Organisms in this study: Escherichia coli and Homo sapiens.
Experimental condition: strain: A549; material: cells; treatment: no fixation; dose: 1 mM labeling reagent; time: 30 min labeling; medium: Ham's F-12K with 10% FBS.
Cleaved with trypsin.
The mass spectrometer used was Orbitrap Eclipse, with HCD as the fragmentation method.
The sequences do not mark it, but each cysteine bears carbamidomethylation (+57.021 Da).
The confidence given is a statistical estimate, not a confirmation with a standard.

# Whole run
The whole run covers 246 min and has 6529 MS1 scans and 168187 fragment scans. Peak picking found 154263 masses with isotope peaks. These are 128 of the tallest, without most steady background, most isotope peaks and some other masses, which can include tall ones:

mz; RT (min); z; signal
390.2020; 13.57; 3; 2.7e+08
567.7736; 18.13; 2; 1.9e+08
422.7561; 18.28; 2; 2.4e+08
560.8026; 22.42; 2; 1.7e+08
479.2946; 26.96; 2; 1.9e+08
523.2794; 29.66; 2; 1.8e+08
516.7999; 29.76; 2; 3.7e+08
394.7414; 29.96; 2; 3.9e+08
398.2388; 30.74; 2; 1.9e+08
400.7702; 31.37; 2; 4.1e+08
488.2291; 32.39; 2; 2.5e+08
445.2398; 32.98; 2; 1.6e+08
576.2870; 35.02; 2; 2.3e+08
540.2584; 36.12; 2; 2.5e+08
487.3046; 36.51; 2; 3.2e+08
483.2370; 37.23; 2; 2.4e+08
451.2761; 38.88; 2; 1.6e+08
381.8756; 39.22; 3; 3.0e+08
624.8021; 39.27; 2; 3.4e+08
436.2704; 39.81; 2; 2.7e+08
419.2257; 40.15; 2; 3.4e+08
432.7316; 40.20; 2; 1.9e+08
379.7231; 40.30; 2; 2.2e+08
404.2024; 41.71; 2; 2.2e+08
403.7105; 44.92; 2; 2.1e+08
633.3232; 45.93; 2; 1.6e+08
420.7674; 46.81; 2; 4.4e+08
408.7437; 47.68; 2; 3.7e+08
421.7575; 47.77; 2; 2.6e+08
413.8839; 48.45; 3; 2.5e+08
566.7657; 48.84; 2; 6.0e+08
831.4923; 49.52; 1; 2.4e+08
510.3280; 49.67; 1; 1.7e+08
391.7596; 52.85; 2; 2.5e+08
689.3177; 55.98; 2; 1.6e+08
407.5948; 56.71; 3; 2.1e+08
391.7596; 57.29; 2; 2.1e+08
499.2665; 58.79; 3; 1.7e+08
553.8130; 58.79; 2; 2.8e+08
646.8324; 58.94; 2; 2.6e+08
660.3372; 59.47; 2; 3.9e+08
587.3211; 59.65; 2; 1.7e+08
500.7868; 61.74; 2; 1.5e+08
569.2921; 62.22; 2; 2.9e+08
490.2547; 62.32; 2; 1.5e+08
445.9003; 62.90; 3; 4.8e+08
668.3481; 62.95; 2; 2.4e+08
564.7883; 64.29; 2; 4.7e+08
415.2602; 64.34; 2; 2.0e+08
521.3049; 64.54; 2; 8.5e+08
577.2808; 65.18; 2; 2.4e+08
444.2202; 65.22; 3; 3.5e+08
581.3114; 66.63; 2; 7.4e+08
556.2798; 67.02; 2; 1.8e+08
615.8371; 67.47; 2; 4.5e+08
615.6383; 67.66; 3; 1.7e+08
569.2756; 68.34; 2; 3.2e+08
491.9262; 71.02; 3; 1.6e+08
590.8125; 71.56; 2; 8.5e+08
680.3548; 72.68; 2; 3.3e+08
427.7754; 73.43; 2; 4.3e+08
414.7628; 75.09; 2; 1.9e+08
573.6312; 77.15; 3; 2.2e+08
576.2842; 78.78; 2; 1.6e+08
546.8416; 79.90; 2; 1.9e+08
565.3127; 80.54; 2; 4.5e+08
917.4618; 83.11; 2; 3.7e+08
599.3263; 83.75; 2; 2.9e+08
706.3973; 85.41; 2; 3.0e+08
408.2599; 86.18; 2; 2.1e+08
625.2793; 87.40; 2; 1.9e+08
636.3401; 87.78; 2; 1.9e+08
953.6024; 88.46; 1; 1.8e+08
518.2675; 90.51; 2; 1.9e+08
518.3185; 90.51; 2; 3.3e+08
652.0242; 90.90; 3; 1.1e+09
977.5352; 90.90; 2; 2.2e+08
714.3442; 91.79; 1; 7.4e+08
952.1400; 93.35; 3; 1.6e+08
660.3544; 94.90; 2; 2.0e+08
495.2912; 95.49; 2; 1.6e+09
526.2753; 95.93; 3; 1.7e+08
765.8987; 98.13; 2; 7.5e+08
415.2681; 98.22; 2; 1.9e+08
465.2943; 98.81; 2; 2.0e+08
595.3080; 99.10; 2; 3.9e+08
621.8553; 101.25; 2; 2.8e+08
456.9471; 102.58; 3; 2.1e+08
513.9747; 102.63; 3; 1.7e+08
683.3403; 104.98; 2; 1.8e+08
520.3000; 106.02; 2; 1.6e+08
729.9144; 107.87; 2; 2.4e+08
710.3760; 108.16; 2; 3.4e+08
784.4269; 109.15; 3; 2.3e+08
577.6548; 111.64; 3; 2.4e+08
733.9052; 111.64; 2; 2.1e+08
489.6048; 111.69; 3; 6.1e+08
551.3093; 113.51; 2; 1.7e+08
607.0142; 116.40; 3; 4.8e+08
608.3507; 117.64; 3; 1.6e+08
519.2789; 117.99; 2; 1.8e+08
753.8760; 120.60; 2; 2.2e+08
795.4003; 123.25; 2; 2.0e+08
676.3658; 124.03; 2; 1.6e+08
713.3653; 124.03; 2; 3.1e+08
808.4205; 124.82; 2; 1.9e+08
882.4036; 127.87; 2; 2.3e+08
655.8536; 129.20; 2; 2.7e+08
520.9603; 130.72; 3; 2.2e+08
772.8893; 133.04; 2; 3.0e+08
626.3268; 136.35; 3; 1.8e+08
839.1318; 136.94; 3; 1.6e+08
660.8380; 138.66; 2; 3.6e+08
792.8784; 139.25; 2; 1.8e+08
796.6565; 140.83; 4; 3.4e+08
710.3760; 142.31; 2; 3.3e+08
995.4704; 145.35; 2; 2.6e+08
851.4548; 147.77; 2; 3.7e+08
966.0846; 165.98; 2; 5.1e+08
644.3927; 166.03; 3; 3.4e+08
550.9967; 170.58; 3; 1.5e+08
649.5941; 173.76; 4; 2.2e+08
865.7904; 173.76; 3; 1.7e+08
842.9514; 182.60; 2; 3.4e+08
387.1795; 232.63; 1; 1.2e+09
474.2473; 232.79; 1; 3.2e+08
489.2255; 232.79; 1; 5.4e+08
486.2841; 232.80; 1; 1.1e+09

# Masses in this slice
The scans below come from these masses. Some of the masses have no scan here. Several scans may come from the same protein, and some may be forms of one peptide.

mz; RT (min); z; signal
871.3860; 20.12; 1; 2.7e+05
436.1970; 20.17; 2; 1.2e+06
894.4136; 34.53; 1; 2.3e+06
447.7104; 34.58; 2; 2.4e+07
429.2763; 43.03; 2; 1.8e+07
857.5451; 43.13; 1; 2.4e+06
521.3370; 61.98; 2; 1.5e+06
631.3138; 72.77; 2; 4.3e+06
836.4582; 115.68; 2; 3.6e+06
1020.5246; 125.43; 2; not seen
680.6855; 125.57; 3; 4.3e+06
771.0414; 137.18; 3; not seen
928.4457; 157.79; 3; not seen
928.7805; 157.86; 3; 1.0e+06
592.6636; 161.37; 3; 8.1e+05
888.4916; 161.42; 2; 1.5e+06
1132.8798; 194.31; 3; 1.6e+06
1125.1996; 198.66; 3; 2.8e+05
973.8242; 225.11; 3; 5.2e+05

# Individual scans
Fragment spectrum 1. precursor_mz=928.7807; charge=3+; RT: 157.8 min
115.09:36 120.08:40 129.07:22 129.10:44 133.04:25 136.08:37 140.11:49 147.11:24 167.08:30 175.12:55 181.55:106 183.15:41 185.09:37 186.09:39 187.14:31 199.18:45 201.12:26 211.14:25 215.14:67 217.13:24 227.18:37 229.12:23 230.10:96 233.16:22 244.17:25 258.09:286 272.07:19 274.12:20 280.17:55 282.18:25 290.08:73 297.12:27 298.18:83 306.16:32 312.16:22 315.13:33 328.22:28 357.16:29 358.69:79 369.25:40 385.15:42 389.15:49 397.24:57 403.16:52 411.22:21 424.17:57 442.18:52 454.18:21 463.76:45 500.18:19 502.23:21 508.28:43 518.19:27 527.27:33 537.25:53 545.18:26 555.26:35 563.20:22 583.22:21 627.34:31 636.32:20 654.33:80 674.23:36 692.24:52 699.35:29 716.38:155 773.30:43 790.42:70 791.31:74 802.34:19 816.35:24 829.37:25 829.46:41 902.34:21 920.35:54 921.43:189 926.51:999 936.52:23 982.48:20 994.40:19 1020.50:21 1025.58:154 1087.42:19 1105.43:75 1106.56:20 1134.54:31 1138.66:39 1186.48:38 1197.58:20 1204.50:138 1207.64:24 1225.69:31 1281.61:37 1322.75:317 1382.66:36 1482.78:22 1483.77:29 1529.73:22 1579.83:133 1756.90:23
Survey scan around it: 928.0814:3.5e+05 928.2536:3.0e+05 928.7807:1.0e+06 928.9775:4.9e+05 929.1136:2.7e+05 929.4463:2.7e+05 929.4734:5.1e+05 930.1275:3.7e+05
Explained peaks: 133.04 (C(cam) immonium) | 167.08 (internal PS-H2O) | 175.12 (y1) | 183.15 (internal PL-CO) | 185.09 (internal PS) | 186.09 (internal GQ) | 201.12 (internal SL) | 211.14 (internal PL) | 229.12 (internal EV) | 230.10 (internal PC-CO) | 258.09 (internal PC) | 272.07 (b2-H2O) | 274.12 (internal CI) | 280.17 (internal PSL-H2O) | 282.18 (internal PK(prop)) | 290.08 (b2) | 297.12 (internal EGQ-H2O) | 298.18 (internal PSL) | 306.16 (y2) | 315.13 (internal EGQ) | 357.16 (internal VPC) | 358.69 (y5^2) | 385.15 (b3-H2O) | 389.15 (internal CEV) | 397.24 (internal PSLV) | 403.16 (b3) | 411.22 (internal PK(prop)E) | 442.18 (internal PCPS) | 463.76 (y7^2) | 502.23 (internal ICEV) | 518.19 (internal CEVE) | 545.18 (b4-H2O) | 555.26 (internal PCPSL) | 563.20 (b4) | 654.33 (internal PCPSLV) | 674.23 (b5-H2O) | 692.24 (b5) | 699.35 (y5-NH3) | 716.38 (y5) | 773.30 (b6-H2O) | 790.42 (y13^2) | 791.31 (b6) | 829.46 (y6) | 902.34 (b7-H2O) | 920.35 (b7) | 926.51 (y7) | 1025.58 (y8) | 1087.42 (b9-H2O) | 1105.43 (b9) | 1138.66 (y9) | 1186.48 (b10-H2O) | 1204.50 (b10) | 1322.75 (y11) | 1482.78 (y12) | 1579.83 (y13)
Possible peptides:
1) ECICEVEGQVPCPSLVPLPK(prop)EMR at M+1 (confidence 0.90)
Source protein: Small ribosomal subunit protein mS25 (MRPS25, P82663)

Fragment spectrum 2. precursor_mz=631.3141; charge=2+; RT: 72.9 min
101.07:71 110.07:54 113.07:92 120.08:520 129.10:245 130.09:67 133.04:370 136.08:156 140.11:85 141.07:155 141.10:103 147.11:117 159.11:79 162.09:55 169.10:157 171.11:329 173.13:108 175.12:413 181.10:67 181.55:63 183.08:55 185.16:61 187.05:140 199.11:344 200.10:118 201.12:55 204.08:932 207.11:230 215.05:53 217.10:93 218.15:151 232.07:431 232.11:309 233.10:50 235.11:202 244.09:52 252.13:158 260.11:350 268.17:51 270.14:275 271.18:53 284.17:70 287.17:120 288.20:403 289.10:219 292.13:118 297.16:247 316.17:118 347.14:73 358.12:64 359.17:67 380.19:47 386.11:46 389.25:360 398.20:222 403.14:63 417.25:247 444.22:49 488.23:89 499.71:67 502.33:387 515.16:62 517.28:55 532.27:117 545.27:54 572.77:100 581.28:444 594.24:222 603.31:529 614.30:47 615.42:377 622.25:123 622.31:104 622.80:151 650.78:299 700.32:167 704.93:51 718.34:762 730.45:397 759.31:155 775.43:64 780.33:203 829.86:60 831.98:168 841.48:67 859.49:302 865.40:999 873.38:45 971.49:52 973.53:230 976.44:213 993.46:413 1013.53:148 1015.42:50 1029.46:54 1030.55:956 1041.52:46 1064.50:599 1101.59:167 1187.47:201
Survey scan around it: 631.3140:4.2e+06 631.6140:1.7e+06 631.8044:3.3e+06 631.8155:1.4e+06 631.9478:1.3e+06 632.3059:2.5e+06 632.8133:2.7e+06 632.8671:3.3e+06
Explained peaks: 133.04 (a1) | 175.12 (y1) | 204.08 (a2) | 232.07 (b2) | 271.18 (y2-NH3) | 288.20 (y2) | 289.10 (b3) | 386.11 (b4-NH3) | 389.25 (y3) | 403.14 (b4) | 502.33 (y4) | 515.16 (b5-NH3) | 615.42 (y5) | 622.31 (prec-H2O^2) | 622.80 (prec-NH3^2) | 730.45 (y6) | 841.48 (y7-H2O) | 859.49 (y7) | 873.38 (b8) | 973.53 (y8) | 1013.53 (y9-NH3) | 1030.55 (y9) | 1101.59 (y10)
Possible peptides:
1) CAGNEDIITLR (confidence 0.99)
Source protein: Proliferating cell nuclear antigen (PCNA, P12004)
Probable second peptide in the scan: FSVCVLGDQQHCDEAK (3+, m/z 631.61): 147.11 (y1) | 218.15 (y2) | 235.11 (b2) | 622.25 (y5) | 759.31 (y6) | 1015.42 (y8) | 1187.47 (y10)

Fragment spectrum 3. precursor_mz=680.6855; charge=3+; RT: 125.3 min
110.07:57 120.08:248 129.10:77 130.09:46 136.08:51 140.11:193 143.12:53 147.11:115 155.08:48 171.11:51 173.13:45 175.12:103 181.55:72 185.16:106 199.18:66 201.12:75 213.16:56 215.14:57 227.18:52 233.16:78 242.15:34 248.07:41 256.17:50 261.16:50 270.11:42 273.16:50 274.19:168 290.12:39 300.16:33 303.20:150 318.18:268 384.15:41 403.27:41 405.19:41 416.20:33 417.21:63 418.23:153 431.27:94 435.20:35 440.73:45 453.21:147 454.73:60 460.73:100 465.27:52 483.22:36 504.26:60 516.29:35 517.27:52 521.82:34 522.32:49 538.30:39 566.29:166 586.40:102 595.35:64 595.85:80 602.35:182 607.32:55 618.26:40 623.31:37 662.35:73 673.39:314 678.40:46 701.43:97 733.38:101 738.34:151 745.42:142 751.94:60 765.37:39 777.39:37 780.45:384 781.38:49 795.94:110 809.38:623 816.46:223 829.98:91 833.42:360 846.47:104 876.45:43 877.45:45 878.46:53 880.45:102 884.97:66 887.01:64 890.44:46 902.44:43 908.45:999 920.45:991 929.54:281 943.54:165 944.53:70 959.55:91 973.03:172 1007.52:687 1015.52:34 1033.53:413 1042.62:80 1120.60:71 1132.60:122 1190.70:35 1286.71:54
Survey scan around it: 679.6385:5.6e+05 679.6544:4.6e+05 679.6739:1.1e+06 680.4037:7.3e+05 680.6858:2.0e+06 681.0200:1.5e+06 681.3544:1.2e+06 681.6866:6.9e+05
Explained peaks: 110.07 (H immonium) | 129.10 (y1-H2O) | 130.09 (y1-NH3) | 143.12 (internal IG-CO) | 147.11 (y1) | 171.11 (internal IG) | 185.16 (internal VI-CO) | 201.12 (a2) | 213.16 (internal VI) | 248.07 (internal SC) | 256.17 (internal AK(prop)) | 300.16 (internal K(prop)D) | 303.20 (y3) | 405.19 (b8^2) | 416.20 (internal CAK(prop)) | 417.21 (y7^2) | 418.23 (y4) | 435.20 (b4-H2O) | 453.21 (b4) | 454.73 (b9^2) | 460.73 (y8^2) | 504.26 (b10^2) | 517.27 (y9^2) | 538.30 (a5) | 566.29 (b5) | 602.35 (y5) | 623.31 (b6) | 673.39 (y6) | 738.34 (b7) | 781.38 (a8) | 809.38 (b8) | 833.42 (y7) | 880.45 (a9) | 890.44 (b9-H2O) | 902.44 (y8-H2O) | 908.45 (b9) | 920.45 (y8) | 1007.52 (b10) | 1015.52 (y9-H2O) | 1033.53 (y9) | 1120.60 (b11) | 1132.60 (y10)
Possible peptides:
1) DLSHIGDAVVISCAK(prop)DGVK (confidence 0.90)
Source protein: Proliferating cell nuclear antigen (PCNA, P12004)

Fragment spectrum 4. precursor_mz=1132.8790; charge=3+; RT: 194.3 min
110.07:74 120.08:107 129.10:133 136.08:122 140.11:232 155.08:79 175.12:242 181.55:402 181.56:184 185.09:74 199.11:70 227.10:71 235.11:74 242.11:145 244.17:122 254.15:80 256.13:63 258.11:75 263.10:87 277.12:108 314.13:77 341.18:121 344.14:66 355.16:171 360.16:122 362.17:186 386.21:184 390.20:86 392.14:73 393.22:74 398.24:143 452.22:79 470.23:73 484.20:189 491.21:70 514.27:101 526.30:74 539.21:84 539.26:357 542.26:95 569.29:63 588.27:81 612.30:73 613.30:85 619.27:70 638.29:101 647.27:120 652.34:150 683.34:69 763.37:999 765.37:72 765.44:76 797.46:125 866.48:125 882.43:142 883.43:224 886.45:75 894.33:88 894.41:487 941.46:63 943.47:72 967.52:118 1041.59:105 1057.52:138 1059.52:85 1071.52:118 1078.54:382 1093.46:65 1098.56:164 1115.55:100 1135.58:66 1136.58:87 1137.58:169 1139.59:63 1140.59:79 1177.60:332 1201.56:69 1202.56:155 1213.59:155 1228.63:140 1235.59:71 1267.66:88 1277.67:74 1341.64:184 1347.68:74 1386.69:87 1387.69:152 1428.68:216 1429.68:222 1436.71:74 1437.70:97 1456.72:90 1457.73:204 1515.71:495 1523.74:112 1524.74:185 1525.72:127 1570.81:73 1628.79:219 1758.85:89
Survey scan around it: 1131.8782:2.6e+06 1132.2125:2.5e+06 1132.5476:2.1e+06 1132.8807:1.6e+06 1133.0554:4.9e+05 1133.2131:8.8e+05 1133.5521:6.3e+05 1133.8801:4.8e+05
Explained peaks: 120.08 (F immonium) | 136.08 (Y immonium) | 175.12 (y1) | 242.11 (internal PSG) | 344.14 (internal DLD) | 355.16 (internal PEQ) | 360.16 (b3) | 393.22 (y3) | 484.20 (internal PEQE) | 588.27 (b5) | 647.27 (internal PEQEY) | 763.37 (y7) | 894.41 (y8) | 1057.52 (b9) | 1078.54 (y9) | 1177.60 (y10) | 1429.68 (b25-NH3^2) | 1436.71 (y12) | 1437.70 (y12 M+1) | 1523.74 (y13) | 1524.74 (y13 M+1)
Possible peptides:
1) LMDLDVEQLGIPEQEYSCVVK(prop)MPSGEFAR (confidence 0.40)
Source protein: Proliferating cell nuclear antigen (PCNA, P12004), if the peptide is right

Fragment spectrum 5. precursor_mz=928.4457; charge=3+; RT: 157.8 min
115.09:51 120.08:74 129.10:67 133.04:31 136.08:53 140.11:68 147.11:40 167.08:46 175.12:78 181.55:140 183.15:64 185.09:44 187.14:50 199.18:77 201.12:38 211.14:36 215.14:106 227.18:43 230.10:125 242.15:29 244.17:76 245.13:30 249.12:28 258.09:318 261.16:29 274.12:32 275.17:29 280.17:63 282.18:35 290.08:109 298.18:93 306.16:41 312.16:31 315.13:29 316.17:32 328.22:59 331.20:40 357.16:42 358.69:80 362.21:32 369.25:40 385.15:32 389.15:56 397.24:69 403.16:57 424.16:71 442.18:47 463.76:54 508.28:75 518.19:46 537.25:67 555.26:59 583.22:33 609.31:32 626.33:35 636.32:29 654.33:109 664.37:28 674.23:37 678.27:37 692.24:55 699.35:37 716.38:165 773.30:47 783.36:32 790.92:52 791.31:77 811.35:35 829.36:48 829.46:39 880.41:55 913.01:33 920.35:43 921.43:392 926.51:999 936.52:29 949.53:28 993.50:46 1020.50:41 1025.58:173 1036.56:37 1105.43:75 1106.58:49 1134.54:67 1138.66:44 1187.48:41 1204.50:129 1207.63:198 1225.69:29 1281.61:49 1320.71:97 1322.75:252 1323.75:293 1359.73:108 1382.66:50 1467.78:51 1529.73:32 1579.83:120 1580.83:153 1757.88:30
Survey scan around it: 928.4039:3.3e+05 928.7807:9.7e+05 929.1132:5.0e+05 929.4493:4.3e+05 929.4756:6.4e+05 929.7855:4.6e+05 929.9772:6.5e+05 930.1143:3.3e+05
Explained peaks: 133.04 (C(cam) immonium) | 175.12 (y1) | 280.17 (internal PSL-H2O) | 290.08 (b2) | 298.18 (internal PSL) | 306.16 (y2) | 315.13 (internal EGQ) | 357.16 (internal VPC) | 358.69 (y5^2) | 385.15 (b3-H2O) | 389.15 (internal CEV) | 397.24 (internal PSLV) | 403.16 (b3) | 442.18 (internal PCPS) | 463.76 (y7^2) | 518.19 (internal CEVE) | 555.26 (internal PCPSL) | 654.33 (internal PCPSLV) | 674.23 (b5-H2O) | 692.24 (b5) | 699.35 (y5-NH3) | 716.38 (y5) | 773.30 (b6-H2O) | 791.31 (b6) | 829.46 (y6) | 920.35 (b7) | 926.51 (y7) | 1025.58 (y8) | 1105.43 (b9) | 1138.66 (y9) | 1204.50 (b10) | 1225.69 (y10) | 1322.75 (y11) | 1323.75 (y11 M+1) | 1579.83 (y13) | 1580.83 (y13 M+1)
Possible peptides:
1) ECICEVEGQVPCPSLVPLPK(prop)EMR (confidence 0.90)
Source protein: Small ribosomal subunit protein mS25 (MRPS25, P82663)

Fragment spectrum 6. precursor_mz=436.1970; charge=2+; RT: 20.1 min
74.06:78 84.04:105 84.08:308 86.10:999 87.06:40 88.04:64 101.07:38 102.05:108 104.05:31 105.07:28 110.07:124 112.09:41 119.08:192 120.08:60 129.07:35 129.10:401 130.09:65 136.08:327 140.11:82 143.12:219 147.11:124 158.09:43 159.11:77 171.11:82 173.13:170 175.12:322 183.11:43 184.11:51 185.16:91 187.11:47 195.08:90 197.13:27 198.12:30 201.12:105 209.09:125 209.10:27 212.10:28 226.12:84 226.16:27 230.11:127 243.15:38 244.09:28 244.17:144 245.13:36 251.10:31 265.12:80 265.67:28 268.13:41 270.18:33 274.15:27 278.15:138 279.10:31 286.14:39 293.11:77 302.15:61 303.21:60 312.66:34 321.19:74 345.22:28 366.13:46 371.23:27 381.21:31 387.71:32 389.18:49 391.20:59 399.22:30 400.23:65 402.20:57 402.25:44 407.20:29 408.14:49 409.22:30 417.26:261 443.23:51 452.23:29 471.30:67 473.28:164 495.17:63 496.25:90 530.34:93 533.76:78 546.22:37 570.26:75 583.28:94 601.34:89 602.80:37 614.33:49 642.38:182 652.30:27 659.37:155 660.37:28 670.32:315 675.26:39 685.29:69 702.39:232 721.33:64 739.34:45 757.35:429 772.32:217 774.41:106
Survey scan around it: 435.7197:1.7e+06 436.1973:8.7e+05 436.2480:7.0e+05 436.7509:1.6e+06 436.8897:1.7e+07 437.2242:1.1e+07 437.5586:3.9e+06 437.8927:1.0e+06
Explained peaks: 84.04 (E-H2O immonium) | 84.08 (K-NH3 immonium) | 88.04 (D immonium) | 102.05 (E immonium) | 104.05 (M immonium) | 129.10 (y1-H2O) | 130.09 (y1-NH3) | 136.08 (Y immonium) | 147.11 (y1) | 159.11 (a2) | 187.11 (b2) | 278.15 (y2) | 389.18 (y3-H2O) | 407.20 (y3) | 570.26 (y4) | 685.29 (y5) | 772.32 (y6)
Possible peptides:
1) VSDYEMK (confidence 0.90)
Source protein: Proliferating cell nuclear antigen (PCNA, P12004)

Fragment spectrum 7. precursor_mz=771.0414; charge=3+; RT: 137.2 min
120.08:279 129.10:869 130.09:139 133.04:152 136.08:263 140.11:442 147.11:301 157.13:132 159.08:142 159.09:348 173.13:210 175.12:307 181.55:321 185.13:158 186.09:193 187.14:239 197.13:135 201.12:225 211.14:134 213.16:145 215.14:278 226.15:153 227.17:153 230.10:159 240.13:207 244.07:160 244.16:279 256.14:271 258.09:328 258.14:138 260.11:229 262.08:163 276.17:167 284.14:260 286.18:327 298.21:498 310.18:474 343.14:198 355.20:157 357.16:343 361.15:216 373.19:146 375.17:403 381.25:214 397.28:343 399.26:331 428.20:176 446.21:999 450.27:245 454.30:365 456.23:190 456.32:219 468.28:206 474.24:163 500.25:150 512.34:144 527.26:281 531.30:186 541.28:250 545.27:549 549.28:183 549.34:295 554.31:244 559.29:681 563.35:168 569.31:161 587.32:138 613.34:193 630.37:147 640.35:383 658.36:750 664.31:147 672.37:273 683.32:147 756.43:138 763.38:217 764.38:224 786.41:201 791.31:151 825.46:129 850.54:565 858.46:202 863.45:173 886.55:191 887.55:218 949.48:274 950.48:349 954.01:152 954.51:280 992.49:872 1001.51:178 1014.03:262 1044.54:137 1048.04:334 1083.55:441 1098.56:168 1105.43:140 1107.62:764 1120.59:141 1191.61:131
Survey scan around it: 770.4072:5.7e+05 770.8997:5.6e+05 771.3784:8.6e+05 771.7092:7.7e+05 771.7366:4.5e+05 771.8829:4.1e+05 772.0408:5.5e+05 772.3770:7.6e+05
Relative to scan 5, this peptide measures about 472.21 Da lighter. The peaks in common include that scan's b6 and b9. Shifted by that mass: scan 5's y5 to 244.16 (y2 here), y7 to 454.30 (y4 here), y11 to 850.54 (y8 here), y13 to 1107.62 (y10 here).
Explained peaks: 129.10 (y1-H2O) | 130.09 (y1-NH3) | 133.04 (C(cam) immonium) | 147.11 (y1) | 226.15 (y2-H2O) | 244.16 (y2) | 262.08 (a2) | 375.17 (a3) | 454.30 (y4) | 554.31 (y10^2) | 791.31 (b6) | 850.54 (y8) | 1105.43 (b9) | 1107.62 (y10)
Possible peptides:
1) ECICEVEGQVPCPSLVPLPK (confidence 0.90)
Source protein: Small ribosomal subunit protein mS25 (MRPS25, P82663)
Probable second peptide in the scan: LTGMAFRVPTANVSVVDLTCR (3+, m/z 769.74): 175.12 (y1) | 215.14 (b2) | 474.24 (b5) | 549.28 (y4) | 664.31 (y5) | 763.38 (y6) | 949.48 (y8)

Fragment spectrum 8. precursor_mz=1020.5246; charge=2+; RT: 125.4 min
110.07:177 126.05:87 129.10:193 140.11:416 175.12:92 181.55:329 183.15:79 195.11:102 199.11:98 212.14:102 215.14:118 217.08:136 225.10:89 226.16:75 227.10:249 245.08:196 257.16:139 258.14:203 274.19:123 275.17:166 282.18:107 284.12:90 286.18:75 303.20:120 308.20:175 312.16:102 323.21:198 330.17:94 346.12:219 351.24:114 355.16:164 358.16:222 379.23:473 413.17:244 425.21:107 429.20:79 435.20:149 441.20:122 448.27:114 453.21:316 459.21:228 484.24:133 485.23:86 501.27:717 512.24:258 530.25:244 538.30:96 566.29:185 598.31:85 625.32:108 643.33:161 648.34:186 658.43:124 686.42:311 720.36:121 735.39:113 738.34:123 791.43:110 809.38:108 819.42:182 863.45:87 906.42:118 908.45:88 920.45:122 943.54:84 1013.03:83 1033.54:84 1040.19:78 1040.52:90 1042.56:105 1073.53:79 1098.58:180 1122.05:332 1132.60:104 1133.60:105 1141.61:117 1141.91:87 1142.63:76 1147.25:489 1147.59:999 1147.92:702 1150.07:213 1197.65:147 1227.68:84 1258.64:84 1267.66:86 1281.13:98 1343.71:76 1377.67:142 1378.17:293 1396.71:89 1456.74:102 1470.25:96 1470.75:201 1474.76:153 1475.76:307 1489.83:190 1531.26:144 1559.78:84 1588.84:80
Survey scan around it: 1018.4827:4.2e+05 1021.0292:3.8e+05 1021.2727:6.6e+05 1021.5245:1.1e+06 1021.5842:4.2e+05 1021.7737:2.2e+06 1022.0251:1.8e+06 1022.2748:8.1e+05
Explained peaks: 110.07 (H immonium) | 129.10 (y1-H2O) | 286.18 (y3-NH3) | 303.20 (y3) | 425.21 (a4) | 435.20 (b4-H2O) | 453.21 (b4) | 538.30 (a5) | 566.29 (b5) | 738.34 (b7) | 809.38 (b8) | 908.45 (b9) | 920.45 (y8) | 1033.54 (y9) | 1132.60 (y10) | 1133.60 (y10 M+1) | 1456.74 (y14-H2O) | 1474.76 (y14)
Possible peptides:
1) DLSHIGDAVVISCAK(prop)DGVK (confidence 0.35)
Source protein: Proliferating cell nuclear antigen (PCNA, P12004), if the peptide is right

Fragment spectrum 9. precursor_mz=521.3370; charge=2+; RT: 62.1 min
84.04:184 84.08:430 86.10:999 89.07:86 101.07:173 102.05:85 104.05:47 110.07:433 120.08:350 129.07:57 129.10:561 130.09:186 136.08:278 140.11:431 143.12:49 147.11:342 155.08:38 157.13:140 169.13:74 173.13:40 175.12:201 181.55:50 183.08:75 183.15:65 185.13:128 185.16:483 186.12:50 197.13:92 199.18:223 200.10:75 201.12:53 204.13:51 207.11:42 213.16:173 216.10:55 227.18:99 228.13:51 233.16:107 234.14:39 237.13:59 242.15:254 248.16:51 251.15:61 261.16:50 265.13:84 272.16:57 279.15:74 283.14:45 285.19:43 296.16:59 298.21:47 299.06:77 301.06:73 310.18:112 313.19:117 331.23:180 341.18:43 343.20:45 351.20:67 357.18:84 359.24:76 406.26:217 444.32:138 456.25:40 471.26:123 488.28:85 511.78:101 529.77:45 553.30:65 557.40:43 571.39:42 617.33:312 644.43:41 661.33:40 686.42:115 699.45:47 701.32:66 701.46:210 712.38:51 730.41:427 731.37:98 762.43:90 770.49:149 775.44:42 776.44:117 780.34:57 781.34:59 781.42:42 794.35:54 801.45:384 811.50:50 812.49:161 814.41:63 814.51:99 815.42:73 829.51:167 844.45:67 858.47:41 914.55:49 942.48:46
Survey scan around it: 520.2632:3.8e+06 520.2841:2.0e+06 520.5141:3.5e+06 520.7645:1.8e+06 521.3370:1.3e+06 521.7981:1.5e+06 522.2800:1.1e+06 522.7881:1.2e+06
Explained peaks: 84.04 (Q-NH3 immonium) | 84.08 (K-NH3 immonium) | 86.10 (L/I immonium) | 101.07 (Q immonium) | 129.10 (y1-H2O) | 130.09 (y1-NH3) | 147.11 (y1) | 185.16 (a2) | 213.16 (b2) | 331.23 (y2) | 406.26 (y7-H2O^2) | 444.32 (y3) | 557.40 (y4) | 644.43 (y5) | 701.46 (y6) | 811.50 (y7-H2O) | 812.49 (y7-NH3) | 829.51 (y7)
Possible peptides:
1) LVQGSILK(prop)K (confidence 0.90)
Source protein: Proliferating cell nuclear antigen (PCNA, P12004)

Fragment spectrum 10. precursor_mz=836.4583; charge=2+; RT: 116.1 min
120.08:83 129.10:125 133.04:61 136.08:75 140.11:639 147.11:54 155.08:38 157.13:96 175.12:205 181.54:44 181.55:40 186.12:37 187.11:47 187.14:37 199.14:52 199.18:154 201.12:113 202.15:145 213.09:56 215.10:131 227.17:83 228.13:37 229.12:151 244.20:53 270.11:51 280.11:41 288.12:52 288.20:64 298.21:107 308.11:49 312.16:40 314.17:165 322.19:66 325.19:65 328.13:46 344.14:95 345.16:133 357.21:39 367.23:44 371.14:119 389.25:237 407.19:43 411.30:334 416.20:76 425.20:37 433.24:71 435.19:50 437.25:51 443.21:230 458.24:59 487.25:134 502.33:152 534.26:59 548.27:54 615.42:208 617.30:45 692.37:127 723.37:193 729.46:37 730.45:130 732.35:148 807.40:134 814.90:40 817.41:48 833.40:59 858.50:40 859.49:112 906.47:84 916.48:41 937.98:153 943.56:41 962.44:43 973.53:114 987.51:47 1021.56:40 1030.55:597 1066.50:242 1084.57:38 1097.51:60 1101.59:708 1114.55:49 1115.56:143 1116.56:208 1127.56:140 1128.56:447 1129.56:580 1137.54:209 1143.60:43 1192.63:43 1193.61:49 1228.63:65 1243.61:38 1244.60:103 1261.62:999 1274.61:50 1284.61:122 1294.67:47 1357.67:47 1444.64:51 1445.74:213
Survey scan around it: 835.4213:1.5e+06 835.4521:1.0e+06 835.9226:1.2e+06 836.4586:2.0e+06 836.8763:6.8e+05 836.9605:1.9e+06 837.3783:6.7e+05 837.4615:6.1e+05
Compared with scan 2, the neutral mass is about 410.29 Da heavier. The peaks in common include that scan's y3, y4, y5, y6, y7, y8, y9 and y10.
Explained peaks: 133.04 (C(cam) immonium) | 175.12 (y1) | 199.18 (a2) | 227.17 (b2) | 288.20 (y2) | 389.25 (y3) | 411.30 (b3) | 416.20 (internal K(prop)CA) | 458.24 (internal LK(prop)C) | 502.33 (y4) | 615.42 (y5) | 723.37 (y12^2) | 730.45 (y6) | 859.49 (y7) | 973.53 (y8) | 1030.55 (y9) | 1084.57 (y10-NH3) | 1101.59 (y10) | 1243.61 (y11-H2O) | 1244.60 (y11-NH3) | 1261.62 (y11) | 1445.74 (y12)
Possible peptides:
1) ILK(prop)CAGNEDIITLR (confidence 0.90)
Source protein: Proliferating cell nuclear antigen (PCNA, P12004)

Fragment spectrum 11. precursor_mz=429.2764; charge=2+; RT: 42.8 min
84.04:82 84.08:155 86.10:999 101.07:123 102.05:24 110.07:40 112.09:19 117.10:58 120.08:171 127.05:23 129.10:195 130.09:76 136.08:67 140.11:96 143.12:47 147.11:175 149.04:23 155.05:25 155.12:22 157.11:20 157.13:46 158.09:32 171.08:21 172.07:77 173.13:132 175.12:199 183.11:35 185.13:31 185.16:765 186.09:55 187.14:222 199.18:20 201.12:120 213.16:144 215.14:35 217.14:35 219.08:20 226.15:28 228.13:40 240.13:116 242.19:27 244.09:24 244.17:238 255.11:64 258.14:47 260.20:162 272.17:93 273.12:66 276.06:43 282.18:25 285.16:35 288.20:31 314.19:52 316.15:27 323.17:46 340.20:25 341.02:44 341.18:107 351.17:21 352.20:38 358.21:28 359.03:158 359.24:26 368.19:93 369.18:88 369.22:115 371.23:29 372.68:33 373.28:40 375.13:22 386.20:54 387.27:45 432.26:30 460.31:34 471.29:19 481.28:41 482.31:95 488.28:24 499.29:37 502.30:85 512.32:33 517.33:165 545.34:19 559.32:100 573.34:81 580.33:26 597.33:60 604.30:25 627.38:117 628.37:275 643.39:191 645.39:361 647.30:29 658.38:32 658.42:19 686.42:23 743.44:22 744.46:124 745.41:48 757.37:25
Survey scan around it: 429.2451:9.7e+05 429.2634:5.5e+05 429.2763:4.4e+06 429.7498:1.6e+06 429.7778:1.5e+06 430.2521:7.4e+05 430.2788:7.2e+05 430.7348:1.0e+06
Compared with scan 9, this peptide measures about 184.12 Da lighter. Recurring here: that scan's b2 and y1. Moved by the same mass: scan 9's y3 to 260.20 (y2 here), y4 to 373.28 (y3 here), y5 to 460.31 (y4 here), y6 to 517.33 (y5 here), y7 to 645.39 (y6 here).
Explained peaks: 84.04 (Q-NH3 immonium) | 84.08 (K-NH3 immonium) | 86.10 (L/I immonium) | 101.07 (Q immonium) | 129.10 (y1-H2O) | 130.09 (y1-NH3) | 147.11 (y1) | 158.09 (internal QG-CO) | 173.13 (internal SI-CO) | 183.11 (internal SI-H2O) | 185.16 (a2) | 186.09 (internal QG) | 201.12 (internal SI) | 213.16 (b2) | 228.13 (internal VQ) | 240.13 (internal GSI-H2O) | 242.19 (y2-H2O) | 255.11 (internal QGS-H2O) | 258.14 (internal GSI) | 260.20 (y2) | 273.12 (internal QGS) | 285.16 (internal VQG) | 314.19 (y6-H2O^2) | 371.23 (internal GSIL) | 373.28 (y3) | 386.20 (internal QGSI) | 460.31 (y4) | 517.33 (y5) | 627.38 (y6-H2O) | 628.37 (y6-NH3) | 645.39 (y6) | 744.46 (y7)
Possible peptides:
1) LVQGSILK (confidence 0.99)
Source protein: Proliferating cell nuclear antigen (PCNA, P12004)

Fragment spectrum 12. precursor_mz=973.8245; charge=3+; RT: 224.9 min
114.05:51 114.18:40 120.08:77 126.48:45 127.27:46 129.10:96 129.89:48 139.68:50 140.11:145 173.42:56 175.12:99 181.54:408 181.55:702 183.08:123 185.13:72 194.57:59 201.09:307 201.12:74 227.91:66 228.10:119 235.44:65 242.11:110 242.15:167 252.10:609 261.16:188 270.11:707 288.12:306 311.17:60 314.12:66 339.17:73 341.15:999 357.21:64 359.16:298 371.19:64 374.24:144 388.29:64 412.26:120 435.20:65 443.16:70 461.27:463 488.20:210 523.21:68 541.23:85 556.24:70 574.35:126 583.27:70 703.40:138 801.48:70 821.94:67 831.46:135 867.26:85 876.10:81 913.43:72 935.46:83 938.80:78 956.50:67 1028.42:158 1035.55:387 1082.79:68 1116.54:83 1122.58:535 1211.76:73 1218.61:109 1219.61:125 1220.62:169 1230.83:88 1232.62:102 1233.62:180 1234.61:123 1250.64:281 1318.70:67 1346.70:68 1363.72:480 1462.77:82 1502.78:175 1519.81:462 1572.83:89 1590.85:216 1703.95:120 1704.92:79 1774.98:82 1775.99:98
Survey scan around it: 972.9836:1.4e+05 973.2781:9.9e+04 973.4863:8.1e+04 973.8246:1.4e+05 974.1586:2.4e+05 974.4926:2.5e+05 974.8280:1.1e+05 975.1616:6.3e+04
Explained peaks: 114.05 (b1) | 120.08 (F immonium) | 129.10 (y1-H2O) | 183.08 (b2-H2O) | 185.13 (internal AL) | 201.09 (b2) | 201.12 (internal TV) | 242.15 (internal LQ) | 261.16 (y2) | 270.11 (b3-H2O) | 288.12 (b3) | 341.15 (b4-H2O) | 357.21 (y3-NH3) | 359.16 (b4) | 371.19 (internal QEL) | 374.24 (y3) | 461.27 (y4) | 488.20 (b5) | 574.35 (y5) | 703.40 (y6) | 831.46 (y7) | 1028.42 (b11-H2O) | 1035.55 (y9) | 1122.58 (y10) | 1232.62 (y11-H2O) | 1233.62 (y11-NH3) | 1250.64 (y11) | 1346.70 (y12-NH3) | 1363.72 (y12) | 1502.78 (y14-NH3) | 1519.81 (y14) | 1572.83 (y15-H2O) | 1590.85 (y15) | 1774.98 (y17) | 1775.99 (y17 M+1)
Possible peptides:
1) (ac)-ASSAEGDEGTVVALAGVLQSGFQELSLNK (confidence 0.99)
Source protein: Lysophospholipid acyltransferase 5 (LPCAT3, Q6P1A2)

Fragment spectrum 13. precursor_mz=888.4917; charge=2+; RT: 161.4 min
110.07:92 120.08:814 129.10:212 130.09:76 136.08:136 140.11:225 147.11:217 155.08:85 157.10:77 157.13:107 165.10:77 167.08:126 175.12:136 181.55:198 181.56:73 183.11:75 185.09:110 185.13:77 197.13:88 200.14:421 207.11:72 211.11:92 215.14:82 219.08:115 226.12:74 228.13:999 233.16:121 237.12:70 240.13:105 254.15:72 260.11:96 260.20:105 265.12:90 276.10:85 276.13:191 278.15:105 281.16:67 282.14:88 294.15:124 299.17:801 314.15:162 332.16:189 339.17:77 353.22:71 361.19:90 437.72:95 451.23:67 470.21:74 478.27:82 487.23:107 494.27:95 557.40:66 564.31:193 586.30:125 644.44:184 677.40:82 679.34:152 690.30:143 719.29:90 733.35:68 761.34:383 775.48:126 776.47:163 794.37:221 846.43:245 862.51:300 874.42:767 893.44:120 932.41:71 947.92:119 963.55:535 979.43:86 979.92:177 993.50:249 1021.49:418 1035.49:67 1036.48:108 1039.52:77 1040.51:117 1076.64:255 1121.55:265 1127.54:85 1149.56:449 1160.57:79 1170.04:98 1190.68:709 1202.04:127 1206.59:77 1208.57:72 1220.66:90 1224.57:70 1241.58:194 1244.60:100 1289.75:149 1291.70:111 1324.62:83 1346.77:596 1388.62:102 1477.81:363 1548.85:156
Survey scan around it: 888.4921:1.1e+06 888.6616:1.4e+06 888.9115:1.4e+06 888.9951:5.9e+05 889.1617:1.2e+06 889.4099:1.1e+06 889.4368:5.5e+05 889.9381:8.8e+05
Explained peaks: 129.10 (y1-H2O) | 130.09 (y1-NH3) | 147.11 (y1) | 200.14 (a2) | 211.11 (b2-NH3) | 228.13 (b2) | 260.11 (internal AMG) | 260.20 (y2) | 281.16 (b3-H2O) | 282.14 (b3-NH3) | 299.17 (b3) | 470.21 (b5-NH3) | 487.23 (b5) | 557.40 (y4) | 586.30 (b6) | 644.44 (y5) | 775.48 (y6) | 862.51 (y7) | 963.55 (y8) | 1076.64 (y9) | 1190.68 (y10) | 1289.75 (y11) | 1346.77 (y12) | 1477.81 (y13) | 1548.85 (y14)
Possible peptides:
1) NLAMGVNLTSMSK(prop)ILK (confidence 0.90)
Source protein: Proliferating cell nuclear antigen (PCNA, P12004)

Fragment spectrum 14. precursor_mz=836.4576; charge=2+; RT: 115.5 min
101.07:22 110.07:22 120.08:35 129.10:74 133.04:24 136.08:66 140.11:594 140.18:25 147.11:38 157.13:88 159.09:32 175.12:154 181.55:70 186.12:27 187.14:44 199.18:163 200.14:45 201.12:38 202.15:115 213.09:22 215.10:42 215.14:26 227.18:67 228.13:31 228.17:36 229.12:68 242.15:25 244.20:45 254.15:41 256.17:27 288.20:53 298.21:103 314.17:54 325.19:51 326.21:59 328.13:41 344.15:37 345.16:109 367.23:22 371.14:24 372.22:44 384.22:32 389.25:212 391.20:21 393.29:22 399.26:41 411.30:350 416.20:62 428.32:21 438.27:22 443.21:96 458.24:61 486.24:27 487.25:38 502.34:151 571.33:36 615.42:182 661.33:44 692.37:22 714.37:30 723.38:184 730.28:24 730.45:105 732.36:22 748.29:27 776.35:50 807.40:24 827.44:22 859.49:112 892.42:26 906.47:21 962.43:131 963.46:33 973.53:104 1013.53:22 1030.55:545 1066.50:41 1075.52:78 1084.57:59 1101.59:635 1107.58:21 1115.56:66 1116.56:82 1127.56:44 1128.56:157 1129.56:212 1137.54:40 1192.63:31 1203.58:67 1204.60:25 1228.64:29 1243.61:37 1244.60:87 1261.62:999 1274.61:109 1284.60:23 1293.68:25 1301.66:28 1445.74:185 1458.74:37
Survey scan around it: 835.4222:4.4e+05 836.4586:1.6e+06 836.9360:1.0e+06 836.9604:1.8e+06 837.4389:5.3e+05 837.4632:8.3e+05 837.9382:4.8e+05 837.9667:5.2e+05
The same precursor as scan 10. Shared peaks include that scan's y6, y7, y8, y9, y10, y11, y12 and y12^2.
Explained peaks: 133.04 (C(cam) immonium) | 175.12 (y1) | 187.14 (internal IT-CO) | 199.18 (a2) | 201.12 (internal DI-CO) | 215.14 (internal IT) | 227.18 (b2) | 229.12 (internal DI) | 288.20 (y2) | 298.21 (internal LK(prop)) | 345.16 (internal K(prop)C) | 372.22 (y3-NH3) | 389.25 (y3) | 393.29 (b3-H2O) | 411.30 (b3) | 416.20 (internal K(prop)CA) | 458.24 (internal LK(prop)C) | 502.34 (y4) | 571.33 (b4) | 615.42 (y5) | 714.37 (y12-H2O^2) | 723.38 (y12^2) | 730.45 (y6) | 859.49 (y7) | 973.53 (y8) | 1013.53 (y9-NH3) | 1030.55 (y9) | 1084.57 (y10-NH3) | 1101.59 (y10) | 1243.61 (y11-H2O) | 1244.60 (y11-NH3) | 1261.62 (y11) | 1445.74 (y12)
Possible peptides:
1) ILK(prop)CAGNEDIITLR (confidence 0.90)
Source protein: Proliferating cell nuclear antigen (PCNA, P12004)

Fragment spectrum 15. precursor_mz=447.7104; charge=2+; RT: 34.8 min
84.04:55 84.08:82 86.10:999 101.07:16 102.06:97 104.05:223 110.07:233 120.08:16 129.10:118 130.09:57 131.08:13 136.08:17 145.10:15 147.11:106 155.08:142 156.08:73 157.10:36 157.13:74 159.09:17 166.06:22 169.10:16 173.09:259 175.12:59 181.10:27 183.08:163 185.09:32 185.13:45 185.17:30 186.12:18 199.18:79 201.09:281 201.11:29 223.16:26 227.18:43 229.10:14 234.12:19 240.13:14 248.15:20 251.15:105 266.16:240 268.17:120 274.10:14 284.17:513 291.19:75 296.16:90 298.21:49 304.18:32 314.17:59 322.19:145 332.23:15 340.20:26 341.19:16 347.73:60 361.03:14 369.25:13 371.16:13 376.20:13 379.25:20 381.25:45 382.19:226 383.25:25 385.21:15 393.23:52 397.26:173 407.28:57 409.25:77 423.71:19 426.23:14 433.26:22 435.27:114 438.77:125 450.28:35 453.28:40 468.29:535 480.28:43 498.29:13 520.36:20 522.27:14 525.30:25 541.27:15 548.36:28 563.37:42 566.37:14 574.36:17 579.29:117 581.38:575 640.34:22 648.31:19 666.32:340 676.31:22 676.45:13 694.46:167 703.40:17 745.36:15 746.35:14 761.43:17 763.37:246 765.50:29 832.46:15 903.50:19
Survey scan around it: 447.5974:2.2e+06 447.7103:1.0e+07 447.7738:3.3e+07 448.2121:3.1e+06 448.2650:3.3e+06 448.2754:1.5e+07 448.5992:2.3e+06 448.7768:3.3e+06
Explained peaks: 84.04 (E-H2O immonium) | 102.06 (E immonium) | 104.05 (M immonium) | 120.08 (F immonium) | 175.12 (y1) | 201.11 (a2) | 229.10 (b2) | 376.20 (y3-NH3) | 382.19 (y7^2) | 393.23 (y3) | 522.27 (y4) | 579.29 (y5) | 648.31 (y6-H2O) | 666.32 (y6) | 745.36 (y7-H2O) | 746.35 (y7-NH3) | 763.37 (y7)
Possible peptides:
1) MPSGEFAR (confidence 0.98)
Source protein: Proliferating cell nuclear antigen (PCNA, P12004)

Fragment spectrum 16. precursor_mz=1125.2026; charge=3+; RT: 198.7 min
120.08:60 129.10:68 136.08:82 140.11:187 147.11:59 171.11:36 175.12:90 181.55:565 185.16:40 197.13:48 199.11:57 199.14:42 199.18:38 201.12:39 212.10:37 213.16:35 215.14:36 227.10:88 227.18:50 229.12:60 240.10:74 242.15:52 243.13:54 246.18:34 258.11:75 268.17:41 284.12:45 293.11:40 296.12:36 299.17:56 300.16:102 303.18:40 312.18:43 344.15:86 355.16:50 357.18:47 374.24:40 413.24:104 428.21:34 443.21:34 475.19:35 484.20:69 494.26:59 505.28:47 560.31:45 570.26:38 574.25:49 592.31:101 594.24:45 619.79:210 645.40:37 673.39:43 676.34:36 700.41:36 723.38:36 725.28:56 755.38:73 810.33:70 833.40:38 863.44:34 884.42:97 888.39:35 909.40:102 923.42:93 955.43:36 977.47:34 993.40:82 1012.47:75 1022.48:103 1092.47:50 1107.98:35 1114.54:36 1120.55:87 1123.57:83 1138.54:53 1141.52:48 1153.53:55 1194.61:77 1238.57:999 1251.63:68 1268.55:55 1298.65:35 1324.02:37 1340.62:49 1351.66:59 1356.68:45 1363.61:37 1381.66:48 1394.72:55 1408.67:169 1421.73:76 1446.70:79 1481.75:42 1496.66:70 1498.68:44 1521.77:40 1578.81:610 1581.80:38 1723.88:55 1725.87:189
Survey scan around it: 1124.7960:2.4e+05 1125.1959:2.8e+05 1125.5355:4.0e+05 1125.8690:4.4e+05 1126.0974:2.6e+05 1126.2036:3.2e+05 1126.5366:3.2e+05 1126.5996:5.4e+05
Explained peaks: 129.10 (y1-H2O) | 136.08 (Y immonium) | 147.11 (y1) | 246.18 (y2) | 268.17 (internal GIP) | 284.12 (b3-H2O) | 299.17 (internal QLG) | 344.15 (internal DLD) | 355.16 (internal PEQ) | 357.18 (internal VEQ) | 428.21 (internal EQLG) | 443.21 (internal DLDV) | 475.19 (internal MDLD) | 484.20 (internal PEQE) | 505.28 (y4) | 592.31 (y5) | 594.24 (b5) | 619.79 (y10^2) | 676.34 (y11^2) | 725.28 (b6) | 755.38 (y6) | 884.42 (y7) | 909.40 (b7) | 1012.47 (y8) | 1022.48 (b8) | 1141.52 (y9) | 1153.53 (b9) | 1238.57 (y10) | 1268.55 (b10) | 1351.66 (y11) | 1408.67 (y12) | 1446.70 (y24-NH3^2) | 1496.66 (b12) | 1521.77 (y13)
Possible peptides:
1) VSDYEMK(prop)LMDLDVEQLGIPEQEYSCVVK (confidence 0.90)
Source protein: Proliferating cell nuclear antigen (PCNA, P12004)

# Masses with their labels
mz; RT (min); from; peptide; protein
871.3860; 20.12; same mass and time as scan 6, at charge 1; VSDYEMK; PCNA
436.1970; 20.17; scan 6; VSDYEMK; PCNA
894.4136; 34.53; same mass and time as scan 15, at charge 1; MPSGEFAR; PCNA
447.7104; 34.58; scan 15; MPSGEFAR; PCNA
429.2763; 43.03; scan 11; LVQGSILK; PCNA
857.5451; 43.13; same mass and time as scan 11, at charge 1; LVQGSILK; PCNA
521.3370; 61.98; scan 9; LVQGSILK(prop)K; PCNA
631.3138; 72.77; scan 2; CAGNEDIITLR; PCNA
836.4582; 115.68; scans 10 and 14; ILK(prop)CAGNEDIITLR; PCNA
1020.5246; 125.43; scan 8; DLSHIGDAVVISCAK(prop)DGVK (only a guess); PCNA, if the peptide is right
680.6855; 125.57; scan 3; DLSHIGDAVVISCAK(prop)DGVK; PCNA
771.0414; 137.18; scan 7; ECICEVEGQVPCPSLVPLPK; MRPS25
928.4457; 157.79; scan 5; ECICEVEGQVPCPSLVPLPK(prop)EMR; MRPS25
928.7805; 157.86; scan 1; ECICEVEGQVPCPSLVPLPK(prop)EMR at M+1; MRPS25
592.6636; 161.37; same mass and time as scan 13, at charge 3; NLAMGVNLTSMSK(prop)ILK; PCNA
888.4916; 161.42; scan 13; NLAMGVNLTSMSK(prop)ILK; PCNA
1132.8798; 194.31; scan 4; LMDLDVEQLGIPEQEYSCVVK(prop)MPSGEFAR (only a guess); PCNA, if the peptide is right
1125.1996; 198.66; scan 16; VSDYEMK(prop)LMDLDVEQLGIPEQEYSCVVK; PCNA
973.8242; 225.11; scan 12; (ac)-ASSAEGDEGTVVALAGVLQSGFQELSLNK; LPCAT3

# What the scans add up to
- Scans 1, 5 and 7: 2 peptides of Small ribosomal subunit protein mS25 (MRPS25, P82663). These scans cover residues 138-160 of its 173 residues.
- Scans 2, 3, 6, 9, 10, 11, 13, 14, 15 and 16: 9 peptides of Proliferating cell nuclear antigen (PCNA, P12004). These scans cover residues 6-14, 65-91, 111-146 and 150-168 of its 261 residues. Scans 4 and 8 may belong here too.